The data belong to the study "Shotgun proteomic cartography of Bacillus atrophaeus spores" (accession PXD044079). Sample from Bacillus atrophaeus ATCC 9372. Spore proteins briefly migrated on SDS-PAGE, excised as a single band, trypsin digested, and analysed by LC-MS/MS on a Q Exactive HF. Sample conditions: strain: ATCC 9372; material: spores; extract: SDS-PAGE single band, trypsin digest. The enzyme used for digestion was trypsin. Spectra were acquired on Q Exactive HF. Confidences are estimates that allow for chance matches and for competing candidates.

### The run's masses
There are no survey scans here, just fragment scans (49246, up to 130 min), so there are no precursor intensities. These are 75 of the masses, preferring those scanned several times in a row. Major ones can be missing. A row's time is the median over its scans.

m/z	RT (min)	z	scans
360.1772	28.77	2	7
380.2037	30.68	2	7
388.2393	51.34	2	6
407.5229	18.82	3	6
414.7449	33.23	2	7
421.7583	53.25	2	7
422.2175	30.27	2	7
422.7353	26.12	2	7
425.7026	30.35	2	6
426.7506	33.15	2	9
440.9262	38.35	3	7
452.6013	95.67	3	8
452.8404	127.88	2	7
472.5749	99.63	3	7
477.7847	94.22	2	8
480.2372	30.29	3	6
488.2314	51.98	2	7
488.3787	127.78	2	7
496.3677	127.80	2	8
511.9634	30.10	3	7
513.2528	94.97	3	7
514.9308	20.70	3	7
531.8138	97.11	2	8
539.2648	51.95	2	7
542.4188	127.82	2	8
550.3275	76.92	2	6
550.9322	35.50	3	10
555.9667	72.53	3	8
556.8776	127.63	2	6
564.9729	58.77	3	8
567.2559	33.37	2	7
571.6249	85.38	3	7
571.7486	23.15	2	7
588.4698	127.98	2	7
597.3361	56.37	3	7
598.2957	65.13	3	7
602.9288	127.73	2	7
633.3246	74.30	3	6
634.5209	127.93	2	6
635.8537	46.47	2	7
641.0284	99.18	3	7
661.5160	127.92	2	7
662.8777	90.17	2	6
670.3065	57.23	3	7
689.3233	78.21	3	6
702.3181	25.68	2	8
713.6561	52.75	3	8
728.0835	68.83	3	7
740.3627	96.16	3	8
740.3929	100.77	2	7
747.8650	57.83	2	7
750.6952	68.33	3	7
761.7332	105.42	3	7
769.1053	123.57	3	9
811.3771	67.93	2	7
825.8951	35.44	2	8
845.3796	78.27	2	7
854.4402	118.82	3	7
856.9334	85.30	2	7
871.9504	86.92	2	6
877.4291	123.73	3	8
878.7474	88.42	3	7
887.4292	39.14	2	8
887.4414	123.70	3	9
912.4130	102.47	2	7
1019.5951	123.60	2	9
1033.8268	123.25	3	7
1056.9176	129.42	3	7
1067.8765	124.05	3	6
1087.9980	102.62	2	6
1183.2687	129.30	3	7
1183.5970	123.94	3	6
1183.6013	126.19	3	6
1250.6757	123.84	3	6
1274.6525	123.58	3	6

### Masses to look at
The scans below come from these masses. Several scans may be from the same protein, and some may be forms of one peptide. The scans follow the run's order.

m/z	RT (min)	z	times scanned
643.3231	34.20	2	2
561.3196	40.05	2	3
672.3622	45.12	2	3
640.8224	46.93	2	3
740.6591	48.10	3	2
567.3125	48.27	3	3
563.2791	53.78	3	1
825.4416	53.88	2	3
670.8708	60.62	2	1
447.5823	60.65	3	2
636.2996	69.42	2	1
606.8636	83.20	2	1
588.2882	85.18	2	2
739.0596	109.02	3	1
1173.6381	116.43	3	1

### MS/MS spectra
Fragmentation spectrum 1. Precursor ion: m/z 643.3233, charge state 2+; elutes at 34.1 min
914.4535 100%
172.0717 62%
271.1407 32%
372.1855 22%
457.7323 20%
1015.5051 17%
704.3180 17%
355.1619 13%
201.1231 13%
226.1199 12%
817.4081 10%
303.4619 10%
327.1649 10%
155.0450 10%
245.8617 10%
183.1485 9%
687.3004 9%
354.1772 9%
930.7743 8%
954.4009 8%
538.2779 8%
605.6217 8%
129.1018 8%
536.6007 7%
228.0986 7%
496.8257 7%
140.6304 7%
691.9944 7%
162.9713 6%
Assignments: 129.1018 (y1-H2O), 155.0450 (b2-NH3), 172.0717 (b2), 201.1231 (internal-VT), 271.1407 (b3), 354.1772 (b4-H2O), 355.1619 (b4-NH3), 372.1855 (b4), 457.7323 (y8++), 687.3004 (y6-NH3), 704.3180 (y6), 817.4081 (y7), 914.4535 (y8), 1015.5051 (y9)
Hits:
- GNVTPIQQDEGK (high)
Protein: Methionyl-tRNA formyltransferase (fmt, A0ABM5LW81)

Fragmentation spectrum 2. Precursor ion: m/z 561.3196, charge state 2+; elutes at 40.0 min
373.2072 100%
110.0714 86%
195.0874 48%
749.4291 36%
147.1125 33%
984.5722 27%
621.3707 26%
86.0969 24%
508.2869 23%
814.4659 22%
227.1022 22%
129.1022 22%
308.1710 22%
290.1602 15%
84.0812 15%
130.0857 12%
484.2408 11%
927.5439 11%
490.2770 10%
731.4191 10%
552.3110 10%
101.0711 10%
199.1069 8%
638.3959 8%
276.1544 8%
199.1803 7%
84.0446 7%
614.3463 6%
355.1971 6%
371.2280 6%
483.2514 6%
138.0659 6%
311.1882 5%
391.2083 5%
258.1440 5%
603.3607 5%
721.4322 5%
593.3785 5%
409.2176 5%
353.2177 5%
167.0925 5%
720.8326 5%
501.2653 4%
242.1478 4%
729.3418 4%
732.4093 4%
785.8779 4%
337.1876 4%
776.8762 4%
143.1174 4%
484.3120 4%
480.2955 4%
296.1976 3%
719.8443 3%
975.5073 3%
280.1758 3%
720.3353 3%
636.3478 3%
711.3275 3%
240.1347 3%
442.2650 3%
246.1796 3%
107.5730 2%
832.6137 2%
Assignments: 84.0446 (Imm-E-H2O), 84.0812 (Imm-K-NH3), 86.0969 (Imm-L/I), 101.0711 (Imm-Q), 110.0714 (Imm-H), 129.1022 (y1-H2O), 130.0857 (y1-NH3), 147.1125 (y1), 167.0925 (a2), 195.0874 (b2), 199.1069 (internal-PE-CO), 227.1022 (internal-PE), 242.1478 (internal-LQ), 258.1440 (y2-H2O), 276.1544 (y2), 280.1758 (a3), 290.1602 (b3-H2O), 308.1710 (b3), 311.1882 (b6++), 355.1971 (y3-H2O), 371.2280 (internal-GITV), 373.2072 (y3), 391.2083 (b4-H2O), 409.2176 (b4), 442.2650 (internal-TVLQ), 480.2955 (a5), 483.2514 (y4-H2O), 484.2408 (y4-NH3), 490.2770 (b5-H2O), 501.2653 (y4), 508.2869 (b5), 552.3110 (prec-H2O++), 593.3785 (a6), 603.3607 (b6-H2O), 614.3463 (y5), 621.3707 (b6), 721.4322 (a7), 731.4191 (b7-H2O), 732.4093 (b7-NH3), 749.4291 (b7), 814.4659 (y7), 927.5439 (y8), 984.5722 (y9)
Hits:
- HGITVLQPEK (very high)
Protein: Methionyl-tRNA formyltransferase (fmt, A0ABM5LW81)

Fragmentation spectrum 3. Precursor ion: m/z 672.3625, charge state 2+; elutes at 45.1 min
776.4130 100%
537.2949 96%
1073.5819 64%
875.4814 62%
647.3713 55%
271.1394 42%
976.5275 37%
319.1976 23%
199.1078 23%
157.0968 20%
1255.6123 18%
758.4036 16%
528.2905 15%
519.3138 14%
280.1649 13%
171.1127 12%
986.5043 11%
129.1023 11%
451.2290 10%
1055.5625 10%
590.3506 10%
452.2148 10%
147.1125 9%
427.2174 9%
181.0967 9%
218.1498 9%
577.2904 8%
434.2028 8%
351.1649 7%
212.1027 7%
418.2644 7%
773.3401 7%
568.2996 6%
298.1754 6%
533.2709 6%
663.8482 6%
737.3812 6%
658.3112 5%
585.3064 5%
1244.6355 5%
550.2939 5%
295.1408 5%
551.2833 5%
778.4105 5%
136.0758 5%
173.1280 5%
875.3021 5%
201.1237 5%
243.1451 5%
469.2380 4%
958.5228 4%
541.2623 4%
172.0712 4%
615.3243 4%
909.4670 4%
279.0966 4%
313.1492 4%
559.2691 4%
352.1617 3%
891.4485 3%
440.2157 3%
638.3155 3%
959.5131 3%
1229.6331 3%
Assignments: 129.1023 (a2), 147.1125 (y1), 157.0968 (b2), 171.1127 (internal-PT-CO), 172.0712 (internal-GN), 181.0967 (internal-PT-H2O), 199.1078 (internal-PT), 201.1237 (y2-NH3), 212.1027 (internal-NP), 218.1498 (y2), 243.1451 (a3), 271.1394 (b3), 280.1649 (internal-PTV-H2O), 295.1408 (internal-NPT-H2O), 298.1754 (internal-PTV), 313.1492 (internal-NPT), 319.1976 (y3), 351.1649 (b4-NH3), 418.2644 (y4), 427.2174 (internal-PTVE), 451.2290 (b5-H2O), 452.2148 (b5-NH3), 469.2380 (b5), 519.3138 (y5), 528.2905 (y11-H2O++), 537.2949 (y11++), 550.2939 (b6-H2O), 551.2833 (b6-NH3), 585.3064 (y12-H2O++), 590.3506 (y6), 647.3713 (y7), 663.8482 (prec-NH3++), 758.4036 (y8-H2O), 776.4130 (y8), 875.4814 (y9), 958.5228 (y10-H2O), 976.5275 (y10), 1055.5625 (y11-H2O), 1073.5819 (y11), 1244.6355 (y13)
Hits:
- VGNPTVEGATVTAK (very high)
Protein: Large ribosomal subunit protein bL21 (rplU, A0ABN3ZBU0)

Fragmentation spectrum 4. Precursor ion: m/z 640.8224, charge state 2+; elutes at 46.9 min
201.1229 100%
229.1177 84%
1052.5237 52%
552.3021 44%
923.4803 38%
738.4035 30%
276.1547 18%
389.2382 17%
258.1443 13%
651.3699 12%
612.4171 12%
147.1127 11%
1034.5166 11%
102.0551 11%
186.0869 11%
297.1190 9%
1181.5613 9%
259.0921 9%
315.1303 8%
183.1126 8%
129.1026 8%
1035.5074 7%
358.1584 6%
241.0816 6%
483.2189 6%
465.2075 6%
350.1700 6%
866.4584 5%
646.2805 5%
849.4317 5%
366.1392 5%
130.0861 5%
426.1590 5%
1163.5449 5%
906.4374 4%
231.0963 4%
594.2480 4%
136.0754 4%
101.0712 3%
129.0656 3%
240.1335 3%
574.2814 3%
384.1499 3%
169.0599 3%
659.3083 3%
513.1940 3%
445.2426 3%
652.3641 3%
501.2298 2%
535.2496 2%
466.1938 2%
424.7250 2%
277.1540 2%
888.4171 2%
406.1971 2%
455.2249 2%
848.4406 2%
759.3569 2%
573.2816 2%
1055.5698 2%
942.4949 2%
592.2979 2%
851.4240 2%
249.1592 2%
Assignments: 101.0712 (Imm-Q), 102.0551 (Imm-E), 129.1026 (y1-H2O), 130.0861 (y1-NH3), 136.0754 (Imm-Y), 147.1127 (y1), 186.0869 (internal-GQ), 201.1229 (a2), 229.1177 (b2), 231.0963 (internal-EE-CO), 241.0816 (internal-EE-H2O), 249.1592 (internal-YI-CO), 258.1443 (y2-H2O), 259.0921 (internal-EE), 276.1547 (y2), 277.1540 (internal-YI), 297.1190 (internal-EGQ-H2O), 315.1303 (internal-EGQ), 350.1700 (internal-SVY), 358.1584 (b3), 389.2382 (y3), 406.1971 (internal-YIE), 424.7250 (y7-H2O++), 552.3021 (y4), 651.3699 (y5), 738.4035 (y6), 849.4317 (y7-NH3), 866.4584 (y7), 923.4803 (y8), 1034.5166 (y9-H2O), 1052.5237 (y9), 1163.5449 (y10-H2O), 1181.5613 (y10)
Hits:
- VEEGQSVYIEK (very high)
Protein: Large ribosomal subunit protein bL21 (rplU, A0ABN3ZBU0)

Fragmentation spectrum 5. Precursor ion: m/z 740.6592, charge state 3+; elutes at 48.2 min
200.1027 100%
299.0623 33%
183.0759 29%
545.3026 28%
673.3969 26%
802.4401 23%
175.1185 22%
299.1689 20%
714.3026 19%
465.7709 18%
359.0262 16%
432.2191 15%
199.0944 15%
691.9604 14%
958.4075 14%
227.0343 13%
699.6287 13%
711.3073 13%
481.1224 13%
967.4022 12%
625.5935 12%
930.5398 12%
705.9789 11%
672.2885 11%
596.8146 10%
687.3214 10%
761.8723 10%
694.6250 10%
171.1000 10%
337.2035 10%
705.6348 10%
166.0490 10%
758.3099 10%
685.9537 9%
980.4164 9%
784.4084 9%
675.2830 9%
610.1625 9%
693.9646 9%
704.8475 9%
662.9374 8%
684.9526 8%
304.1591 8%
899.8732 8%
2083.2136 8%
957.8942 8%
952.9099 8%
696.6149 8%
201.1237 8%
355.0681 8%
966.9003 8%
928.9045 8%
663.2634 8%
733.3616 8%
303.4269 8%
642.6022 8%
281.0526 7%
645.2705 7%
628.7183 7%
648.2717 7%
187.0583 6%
Assignments: none
Hits: not identified

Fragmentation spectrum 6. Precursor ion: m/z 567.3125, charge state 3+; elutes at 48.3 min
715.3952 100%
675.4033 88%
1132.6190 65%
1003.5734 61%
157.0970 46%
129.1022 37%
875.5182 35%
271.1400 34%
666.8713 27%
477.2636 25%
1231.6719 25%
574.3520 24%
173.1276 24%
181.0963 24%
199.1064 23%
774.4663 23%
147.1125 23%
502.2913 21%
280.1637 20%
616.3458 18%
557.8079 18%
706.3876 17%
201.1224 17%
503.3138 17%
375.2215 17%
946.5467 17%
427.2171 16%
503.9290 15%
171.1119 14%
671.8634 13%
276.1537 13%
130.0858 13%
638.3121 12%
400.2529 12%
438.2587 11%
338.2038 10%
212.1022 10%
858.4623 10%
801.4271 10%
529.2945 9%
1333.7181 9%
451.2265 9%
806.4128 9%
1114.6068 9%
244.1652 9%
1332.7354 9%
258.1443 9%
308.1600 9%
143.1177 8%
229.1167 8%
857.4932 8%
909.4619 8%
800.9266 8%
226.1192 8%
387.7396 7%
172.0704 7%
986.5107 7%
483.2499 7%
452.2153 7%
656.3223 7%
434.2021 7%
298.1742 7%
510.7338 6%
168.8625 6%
Against scan 3, this peptide measures about 356.21 Da heavier. The peaks in common include that scan's b2, b3 and y1. Shifted by that mass: that scan's y2 to 574.3520 (y5 here), y3 to 675.4033 (y6 here), y4 to 774.4663 (y7 here), y5 to 875.5182 (y8 here), y6 to 946.5467 (y9 here).
Assignments: 129.1022 (a2), 130.0858 (y1-NH3), 147.1125 (y1), 157.0970 (b2), 171.1119 (internal-PT-CO), 172.0704 (internal-GN), 173.1276 (internal-TV-CO), 181.0963 (internal-PT-H2O), 199.1064 (internal-PT), 201.1224 (internal-TV), 212.1022 (internal-NP), 229.1167 (internal-VE), 258.1443 (y2-H2O), 271.1400 (b3), 276.1537 (y2), 280.1637 (internal-PTV-H2O), 298.1742 (internal-PTV), 338.2038 (y6++), 375.2215 (y3), 387.7396 (y7++), 400.2529 (internal-VTAK), 427.2171 (internal-PTVE), 438.2587 (y8++), 451.2265 (b5-H2O), 452.2153 (b5-NH3), 477.2636 (y14+++), 502.2913 (y10++), 503.3138 (y4), 557.8079 (y11-H2O++), 574.3520 (y5), 616.3458 (y12++), 666.8713 (y13++), 675.4033 (y6), 706.3876 (y14-H2O++), 715.3952 (y14++), 774.4663 (y7), 800.9266 (y16++), 801.4271 (y16++ isotope), 857.4932 (y8-H2O), 875.5182 (y8), 946.5467 (y9), 1003.5734 (y10), 1114.6068 (y11-H2O), 1132.6190 (y11), 1231.6719 (y12), 1332.7354 (y13)
Hits:
- VGNPTVEGATVTAKVEK (very high)
Protein: Large ribosomal subunit protein bL21 (rplU, A0ABN3ZBU0)

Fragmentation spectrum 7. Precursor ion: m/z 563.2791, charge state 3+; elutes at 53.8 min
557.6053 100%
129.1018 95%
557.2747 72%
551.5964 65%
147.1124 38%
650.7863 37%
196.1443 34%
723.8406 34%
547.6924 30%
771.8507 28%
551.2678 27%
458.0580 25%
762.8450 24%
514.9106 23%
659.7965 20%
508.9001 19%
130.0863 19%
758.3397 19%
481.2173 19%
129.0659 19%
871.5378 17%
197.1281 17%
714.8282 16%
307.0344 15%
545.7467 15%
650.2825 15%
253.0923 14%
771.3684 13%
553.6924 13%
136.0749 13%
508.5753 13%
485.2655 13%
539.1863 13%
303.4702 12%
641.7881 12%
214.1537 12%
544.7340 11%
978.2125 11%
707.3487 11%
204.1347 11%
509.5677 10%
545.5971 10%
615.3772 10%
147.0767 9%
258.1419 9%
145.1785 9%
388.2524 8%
Assignments: 129.1018 (y1-H2O), 130.0863 (y1-NH3), 136.0749 (Imm-Y), 147.1124 (y1), 214.1537 (a2), 481.2173 (y8++), 545.7467 (y9++), 557.2747 (prec-H2O+++), 557.6053 (prec-NH3+++), 650.7863 (y11-H2O++), 659.7965 (y11++), 714.8282 (y12-H2O++), 723.8406 (y12++), 758.3397 (y6-H2O), 762.8450 (b13-NH3++), 771.3684 (b13++)
Hits:
- QIKVEEGQSVYIEK and a calcium ion in place of two protons (+37.947 Da), position not fixed by the fragments (low)
Protein: Large ribosomal subunit protein bL21 (rplU, A0ABN3ZBU0), if the peptide is right

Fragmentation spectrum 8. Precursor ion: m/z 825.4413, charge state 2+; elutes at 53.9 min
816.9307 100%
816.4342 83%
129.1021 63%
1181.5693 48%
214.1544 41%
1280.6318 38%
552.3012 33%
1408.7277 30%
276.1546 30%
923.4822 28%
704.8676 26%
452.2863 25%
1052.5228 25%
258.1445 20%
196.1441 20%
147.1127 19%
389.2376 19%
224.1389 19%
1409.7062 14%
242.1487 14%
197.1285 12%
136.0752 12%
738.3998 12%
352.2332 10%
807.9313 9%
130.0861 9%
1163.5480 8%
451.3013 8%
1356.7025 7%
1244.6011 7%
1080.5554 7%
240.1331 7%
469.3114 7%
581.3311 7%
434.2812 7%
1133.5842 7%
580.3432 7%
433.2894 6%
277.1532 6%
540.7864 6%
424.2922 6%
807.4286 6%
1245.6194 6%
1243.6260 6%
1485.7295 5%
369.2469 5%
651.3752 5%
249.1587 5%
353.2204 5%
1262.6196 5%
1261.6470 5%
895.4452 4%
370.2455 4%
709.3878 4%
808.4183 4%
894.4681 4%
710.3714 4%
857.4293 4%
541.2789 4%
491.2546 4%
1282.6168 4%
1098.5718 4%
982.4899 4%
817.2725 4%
Relative to scan 4, this peptide measures about 369.24 Da heavier. Shared peaks include that scan's y2, y3, y4, y5, y6, y8, y9 and y10.
Assignments: 129.1021 (y1-H2O), 130.0861 (y1-NH3), 136.0752 (Imm-Y), 147.1127 (y1), 214.1544 (a2), 224.1389 (b2-H2O), 242.1487 (b2), 249.1587 (internal-YI-CO), 258.1445 (y2-H2O), 276.1546 (y2), 277.1532 (internal-YI), 352.2332 (b3-H2O), 353.2204 (b3-NH3), 370.2455 (b3), 389.2376 (y3), 451.3013 (b4-H2O), 452.2863 (b4-NH3), 469.3114 (b4), 491.2546 (b9-H2O++), 540.7864 (b10-H2O++), 541.2789 (b10-NH3++), 552.3012 (y4), 580.3432 (b5-H2O), 581.3311 (b5-NH3), 651.3752 (y5), 704.8676 (y12++), 709.3878 (b6-H2O), 710.3714 (b6-NH3), 738.3998 (y6), 816.4342 (prec-H2O++), 816.9307 (prec-NH3++), 894.4681 (b8-H2O), 895.4452 (b8-NH3), 923.4822 (y8), 982.4899 (b9-NH3), 1052.5228 (y9), 1080.5554 (b10-H2O), 1098.5718 (b10), 1163.5480 (y10-H2O), 1181.5693 (y10), 1243.6260 (b11-H2O), 1244.6011 (b11-NH3), 1261.6470 (b11), 1262.6196 (y11-H2O), 1280.6318 (y11), 1356.7025 (b12-H2O), 1408.7277 (y12)
Hits:
- QIKVEEGQSVYIEK (very high)
Protein: Large ribosomal subunit protein bL21 (rplU, A0ABN3ZBU0)

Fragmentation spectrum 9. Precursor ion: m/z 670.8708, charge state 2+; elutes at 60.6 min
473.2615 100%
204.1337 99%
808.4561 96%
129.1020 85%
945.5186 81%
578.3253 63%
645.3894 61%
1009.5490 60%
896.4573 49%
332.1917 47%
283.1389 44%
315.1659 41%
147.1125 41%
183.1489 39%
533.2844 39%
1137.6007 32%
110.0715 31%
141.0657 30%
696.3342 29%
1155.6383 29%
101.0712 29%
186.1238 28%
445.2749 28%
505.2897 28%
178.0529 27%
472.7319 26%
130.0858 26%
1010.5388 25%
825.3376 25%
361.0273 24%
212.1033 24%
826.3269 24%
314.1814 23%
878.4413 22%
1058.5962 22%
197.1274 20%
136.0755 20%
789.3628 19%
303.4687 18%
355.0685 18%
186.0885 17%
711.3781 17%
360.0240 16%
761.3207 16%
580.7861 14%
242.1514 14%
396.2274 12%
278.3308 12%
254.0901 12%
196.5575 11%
Assignments: 101.0712 (Imm-Q), 110.0715 (Imm-H), 129.1020 (y1-H2O), 130.0858 (y1-NH3), 136.0755 (Imm-Y), 147.1125 (y1), 186.0885 (b3), 186.1238 (y2-H2O), 204.1337 (y2), 242.1514 (internal-LQ), 283.1389 (b4), 314.1814 (y3-H2O), 315.1659 (y3-NH3), 332.1917 (y3), 396.2274 (b5), 445.2749 (y4), 473.2615 (y8++), 505.2897 (a6), 533.2844 (b6), 578.3253 (y10++), 645.3894 (y6), 696.3342 (b7), 711.3781 (internal-PIHYSI), 808.4561 (y7), 878.4413 (b9-H2O), 896.4573 (b9), 945.5186 (y8), 1009.5490 (b10), 1058.5962 (y9), 1137.6007 (b11), 1155.6383 (y10)
Hits:
- GGAPIHYSILQGK (very high)
Protein: Methionyl-tRNA formyltransferase (fmt, A0ABM5LW81)

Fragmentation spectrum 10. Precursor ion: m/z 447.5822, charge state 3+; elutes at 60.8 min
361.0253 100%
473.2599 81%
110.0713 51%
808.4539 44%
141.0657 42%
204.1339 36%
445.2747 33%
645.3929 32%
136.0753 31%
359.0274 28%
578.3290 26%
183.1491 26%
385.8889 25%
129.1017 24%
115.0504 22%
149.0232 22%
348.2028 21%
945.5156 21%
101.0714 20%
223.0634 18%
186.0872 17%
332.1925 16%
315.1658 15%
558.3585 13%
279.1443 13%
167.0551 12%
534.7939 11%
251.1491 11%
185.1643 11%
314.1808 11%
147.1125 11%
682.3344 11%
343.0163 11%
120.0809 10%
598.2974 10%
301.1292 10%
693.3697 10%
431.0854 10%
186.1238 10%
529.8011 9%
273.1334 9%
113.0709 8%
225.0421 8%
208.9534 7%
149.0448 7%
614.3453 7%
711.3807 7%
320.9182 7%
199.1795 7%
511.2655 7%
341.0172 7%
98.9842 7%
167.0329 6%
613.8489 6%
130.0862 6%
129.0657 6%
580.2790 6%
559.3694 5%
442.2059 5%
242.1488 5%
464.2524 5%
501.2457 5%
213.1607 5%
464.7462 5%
Same neutral mass as scan 9, at another charge and at about the same time. Shared peaks include that scan's y2, y3, y4, y6, y7, y8, y8++ and y10++.
Assignments: 101.0714 (Imm-Q), 110.0713 (Imm-H), 115.0504 (b2), 129.0657 (internal-GA), 129.1017 (y1-H2O), 130.0862 (y1-NH3), 136.0753 (Imm-Y), 147.1125 (y1), 186.0872 (b3), 186.1238 (y2-H2O), 204.1339 (y2), 242.1488 (internal-LQ), 251.1491 (internal-IH), 273.1334 (internal-HY-CO), 301.1292 (internal-HY), 314.1808 (y3-H2O), 315.1658 (y3-NH3), 332.1925 (y3), 348.2028 (internal-PIH), 385.8889 (y10+++), 445.2747 (y4), 464.2524 (y8-H2O++), 464.7462 (y8-NH3++), 473.2599 (y8++), 501.2457 (internal-IHYS), 511.2655 (internal-PIHY), 529.8011 (y9++), 558.3585 (y5), 578.3290 (y10++), 598.2974 (internal-PIHYS), 613.8489 (y11++), 614.3453 (y11++ isotope), 645.3929 (y6), 711.3807 (internal-PIHYSI), 808.4539 (y7), 945.5156 (y8)
Hits:
- GGAPIHYSILQGK (very high)
Protein: Methionyl-tRNA formyltransferase (fmt, A0ABM5LW81)

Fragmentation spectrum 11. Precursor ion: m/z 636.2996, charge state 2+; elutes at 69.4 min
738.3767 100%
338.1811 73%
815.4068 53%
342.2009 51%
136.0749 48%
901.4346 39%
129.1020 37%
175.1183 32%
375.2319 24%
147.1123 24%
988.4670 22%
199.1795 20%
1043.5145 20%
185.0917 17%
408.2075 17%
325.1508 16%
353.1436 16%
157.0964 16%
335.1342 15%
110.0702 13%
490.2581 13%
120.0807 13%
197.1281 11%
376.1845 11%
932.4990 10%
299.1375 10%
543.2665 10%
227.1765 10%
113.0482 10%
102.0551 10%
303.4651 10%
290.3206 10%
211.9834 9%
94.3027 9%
Assignments: 102.0551 (a1), 120.0807 (Imm-F), 136.0749 (Imm-Y), 157.0964 (internal-PS-CO), 175.1183 (y1), 185.0917 (internal-PS), 353.1436 (b4-H2O), 375.2319 (y3), 490.2581 (y4), 543.2665 (y9++), 738.3767 (y6), 901.4346 (y7), 988.4670 (y8)
Hits:
- EGPSYTFDTVR (very high)
Protein: Probable nicotinate-nucleotide adenylyltransferase (nadD, A0ABM5LZH9)

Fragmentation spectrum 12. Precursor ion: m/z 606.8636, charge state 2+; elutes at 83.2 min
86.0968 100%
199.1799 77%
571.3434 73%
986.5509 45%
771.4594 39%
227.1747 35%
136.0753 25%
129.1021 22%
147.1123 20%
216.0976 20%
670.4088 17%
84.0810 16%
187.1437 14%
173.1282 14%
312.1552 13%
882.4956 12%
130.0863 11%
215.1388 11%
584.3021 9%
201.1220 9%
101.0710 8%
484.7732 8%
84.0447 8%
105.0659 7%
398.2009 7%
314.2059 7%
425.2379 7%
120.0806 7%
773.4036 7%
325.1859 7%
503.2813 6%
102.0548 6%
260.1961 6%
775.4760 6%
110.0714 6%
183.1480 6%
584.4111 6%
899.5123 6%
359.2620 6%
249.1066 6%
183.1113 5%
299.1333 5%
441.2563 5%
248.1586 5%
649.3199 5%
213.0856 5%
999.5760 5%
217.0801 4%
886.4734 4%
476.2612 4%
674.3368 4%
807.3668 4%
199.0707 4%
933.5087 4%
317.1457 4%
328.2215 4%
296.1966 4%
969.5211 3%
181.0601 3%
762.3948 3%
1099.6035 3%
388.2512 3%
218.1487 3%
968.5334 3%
Assignments: 84.0447 (Imm-Q-NH3), 84.0810 (Imm-K-NH3), 86.0968 (Imm-L/I), 101.0710 (Imm-Q), 129.1021 (y1-H2O), 130.0863 (y1-NH3), 147.1123 (y1), 173.1282 (internal-LS-CO), 183.1113 (internal-LS-H2O), 199.1799 (a2), 201.1220 (internal-LS), 213.0856 (internal-PD), 216.0976 (internal-SQ), 227.1747 (b2), 260.1961 (y2), 296.1966 (b3-H2O), 299.1333 (internal-SQT-H2O), 312.1552 (internal-VPD), 314.2059 (b3), 317.1457 (internal-SQT), 359.2620 (y3), 425.2379 (b4-NH3), 441.2563 (y8-H2O++), 484.7732 (y9-H2O++), 571.3434 (y5), 670.4088 (y6), 771.4594 (y7), 882.4956 (y8-NH3), 899.5123 (y8), 968.5334 (y9-H2O), 969.5211 (y9-NH3), 986.5509 (y9)
Hits:
- LLSQTVPDVIK (very high)
Protein: Methionyl-tRNA formyltransferase (fmt, A0ABM5LW81)

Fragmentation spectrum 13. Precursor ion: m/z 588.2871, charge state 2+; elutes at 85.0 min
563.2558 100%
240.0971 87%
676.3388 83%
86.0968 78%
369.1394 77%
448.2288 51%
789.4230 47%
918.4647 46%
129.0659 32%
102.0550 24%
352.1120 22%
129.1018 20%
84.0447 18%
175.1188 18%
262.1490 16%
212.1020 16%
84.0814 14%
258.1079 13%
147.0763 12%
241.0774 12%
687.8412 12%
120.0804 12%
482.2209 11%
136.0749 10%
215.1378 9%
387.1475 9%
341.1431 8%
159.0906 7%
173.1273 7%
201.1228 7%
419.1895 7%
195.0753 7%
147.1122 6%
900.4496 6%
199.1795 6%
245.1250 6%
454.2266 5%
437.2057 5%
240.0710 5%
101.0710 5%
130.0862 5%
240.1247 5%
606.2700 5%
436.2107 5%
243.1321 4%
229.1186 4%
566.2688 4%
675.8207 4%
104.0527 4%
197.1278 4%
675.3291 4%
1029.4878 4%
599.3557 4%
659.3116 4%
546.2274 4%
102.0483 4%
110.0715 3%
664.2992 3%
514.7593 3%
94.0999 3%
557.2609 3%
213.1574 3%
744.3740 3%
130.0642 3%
Assignments: 84.0447 (Imm-E-H2O), 86.0968 (Imm-L/I), 101.0710 (Imm-Q), 102.0550 (a1), 159.0906 (Imm-W), 175.1188 (y1), 201.1228 (internal-ID-CO), 215.1378 (internal-EL-CO), 229.1186 (internal-ID), 240.0971 (b2-H2O), 243.1321 (internal-EL), 245.1250 (y2-NH3), 258.1079 (b2), 262.1490 (y2), 369.1394 (b3-H2O), 387.1475 (b3), 448.2288 (y3), 482.2209 (b4-H2O), 514.7593 (y8-H2O++), 546.2274 (y4-NH3), 563.2558 (y4), 659.3116 (y5-NH3), 676.3388 (y5), 789.4230 (y6), 900.4496 (y7-H2O), 918.4647 (y7), 1029.4878 (y8-NH3)
Hits:
- EQELIDWSR (very high)
Protein: Methionyl-tRNA formyltransferase (fmt, A0ABM5LW81)

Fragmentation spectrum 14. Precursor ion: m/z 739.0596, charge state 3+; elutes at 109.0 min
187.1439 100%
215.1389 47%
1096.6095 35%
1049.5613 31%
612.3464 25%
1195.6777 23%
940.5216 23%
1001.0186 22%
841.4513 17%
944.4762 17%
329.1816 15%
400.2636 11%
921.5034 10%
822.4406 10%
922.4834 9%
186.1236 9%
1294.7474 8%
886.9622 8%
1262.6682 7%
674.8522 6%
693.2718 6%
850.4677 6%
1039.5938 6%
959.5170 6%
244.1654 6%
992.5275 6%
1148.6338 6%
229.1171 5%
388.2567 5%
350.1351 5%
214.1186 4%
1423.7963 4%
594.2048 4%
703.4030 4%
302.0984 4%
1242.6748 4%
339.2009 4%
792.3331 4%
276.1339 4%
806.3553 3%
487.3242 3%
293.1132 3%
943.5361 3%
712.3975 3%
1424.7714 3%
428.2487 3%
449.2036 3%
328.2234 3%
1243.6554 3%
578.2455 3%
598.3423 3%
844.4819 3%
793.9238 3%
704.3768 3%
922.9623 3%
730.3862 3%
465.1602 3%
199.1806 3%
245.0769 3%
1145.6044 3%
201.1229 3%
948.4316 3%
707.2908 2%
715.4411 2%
Assignments: 187.1439 (a2), 201.1229 (internal-VT), 215.1389 (b2), 229.1171 (internal-ID), 244.1654 (y2), 245.0769 (internal-DE), 293.1132 (internal-YE), 302.0984 (internal-DEG), 328.2234 (b3), 329.1816 (internal-VTQ), 350.1351 (internal-EGY), 400.2636 (y3), 428.2487 (internal-VVTQ), 449.2036 (internal-GYEV), 465.1602 (internal-DEGY), 598.3423 (y11++), 612.3464 (y5), 712.3975 (y13++), 793.9238 (y14++), 822.4406 (y15++), 841.4513 (y7), 886.9622 (y16++), 940.5216 (y8), 944.4762 (y17++), 1001.0186 (y18++), 1039.5938 (y9), 1096.6095 (y10), 1195.6777 (y11), 1294.7474 (y12), 1423.7963 (y13)
Hits:
- TLIDEGYEVVGVVTQPDRPK (very high)
Protein: Methionyl-tRNA formyltransferase (fmt, A0ABM5LW81)

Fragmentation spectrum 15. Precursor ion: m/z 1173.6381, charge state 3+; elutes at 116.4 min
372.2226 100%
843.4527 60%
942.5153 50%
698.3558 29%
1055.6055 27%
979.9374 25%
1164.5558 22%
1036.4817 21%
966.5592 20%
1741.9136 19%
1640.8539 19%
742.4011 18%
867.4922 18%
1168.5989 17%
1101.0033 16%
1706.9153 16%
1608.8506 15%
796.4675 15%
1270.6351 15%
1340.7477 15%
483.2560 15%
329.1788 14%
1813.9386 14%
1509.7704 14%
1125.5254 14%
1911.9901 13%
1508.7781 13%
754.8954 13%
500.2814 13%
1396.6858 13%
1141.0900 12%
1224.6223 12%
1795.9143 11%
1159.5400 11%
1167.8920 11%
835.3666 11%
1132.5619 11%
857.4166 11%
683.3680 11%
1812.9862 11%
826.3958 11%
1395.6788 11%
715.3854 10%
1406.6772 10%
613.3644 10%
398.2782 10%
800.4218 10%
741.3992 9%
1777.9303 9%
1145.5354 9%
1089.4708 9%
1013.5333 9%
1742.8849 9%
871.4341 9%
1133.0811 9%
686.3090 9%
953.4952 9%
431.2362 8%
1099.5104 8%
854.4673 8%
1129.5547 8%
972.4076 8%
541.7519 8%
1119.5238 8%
Assignments: 329.1788 (b3), 372.2226 (y4), 483.2560 (b5), 500.2814 (y5), 613.3644 (y6), 683.3680 (b7), 698.3558 (b14++), 742.4011 (y7), 754.8954 (b15++), 796.4675 (b8), 843.4527 (y8), 867.4922 (b9), 942.5153 (y9), 966.5592 (b10), 1055.6055 (y10), 1224.6223 (b12), 1340.7477 (y13), 1395.6788 (b14), 1396.6858 (b14 isotope), 1508.7781 (b15), 1509.7704 (b15 isotope), 1640.8539 (y16), 1706.9153 (b17), 1741.9136 (y17), 1777.9303 (b18), 1795.9143 (y18-NH3), 1812.9862 (y18)
Hits:
- KAEPGTVIAVEENGIVVATGNETALLVTELQPAGK (very high)
Protein: Methionyl-tRNA formyltransferase (fmt, A0ABM5LW81)

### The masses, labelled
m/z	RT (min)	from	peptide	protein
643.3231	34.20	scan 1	GNVTPIQQDEGK	fmt
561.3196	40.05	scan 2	HGITVLQPEK	fmt
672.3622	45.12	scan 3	VGNPTVEGATVTAK	rplU
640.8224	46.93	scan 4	VEEGQSVYIEK	rplU
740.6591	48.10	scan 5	unassigned	-
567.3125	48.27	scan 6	VGNPTVEGATVTAKVEK	rplU
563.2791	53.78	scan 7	QIKVEEGQSVYIEK with a calcium ion in place of two protons (+37.947 Da) (unlocalised) (only a guess)	rplU, if the peptide is right
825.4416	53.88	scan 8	QIKVEEGQSVYIEK	rplU
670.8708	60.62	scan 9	GGAPIHYSILQGK	fmt
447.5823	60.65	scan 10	GGAPIHYSILQGK	fmt
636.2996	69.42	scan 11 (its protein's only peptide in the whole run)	EGPSYTFDTVR	nadD (rests on one peptide)
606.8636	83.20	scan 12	LLSQTVPDVIK	fmt
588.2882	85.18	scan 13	EQELIDWSR	fmt
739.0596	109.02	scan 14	TLIDEGYEVVGVVTQPDRPK	fmt
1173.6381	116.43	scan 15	KAEPGTVIAVEENGIVVATGNETALLVTELQPAGK	fmt

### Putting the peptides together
- Scans 1, 2, 9, 10, 12, 13, 14 and 15: 7 peptides of Methionyl-tRNA formyltransferase (fmt, A0ABM5LW81). These scans cover residues 19-38, 56-65, 117-129, 176-198, 208-216 and 256-290 of its 317 residues.
- Scans 3, 4, 6 and 8: 4 peptides of Large ribosomal subunit protein bL21 (rplU, A0ABN3ZBU0). These scans cover residues 11-24 and 48-64 of its 102 residues. Scan 7 may belong here too.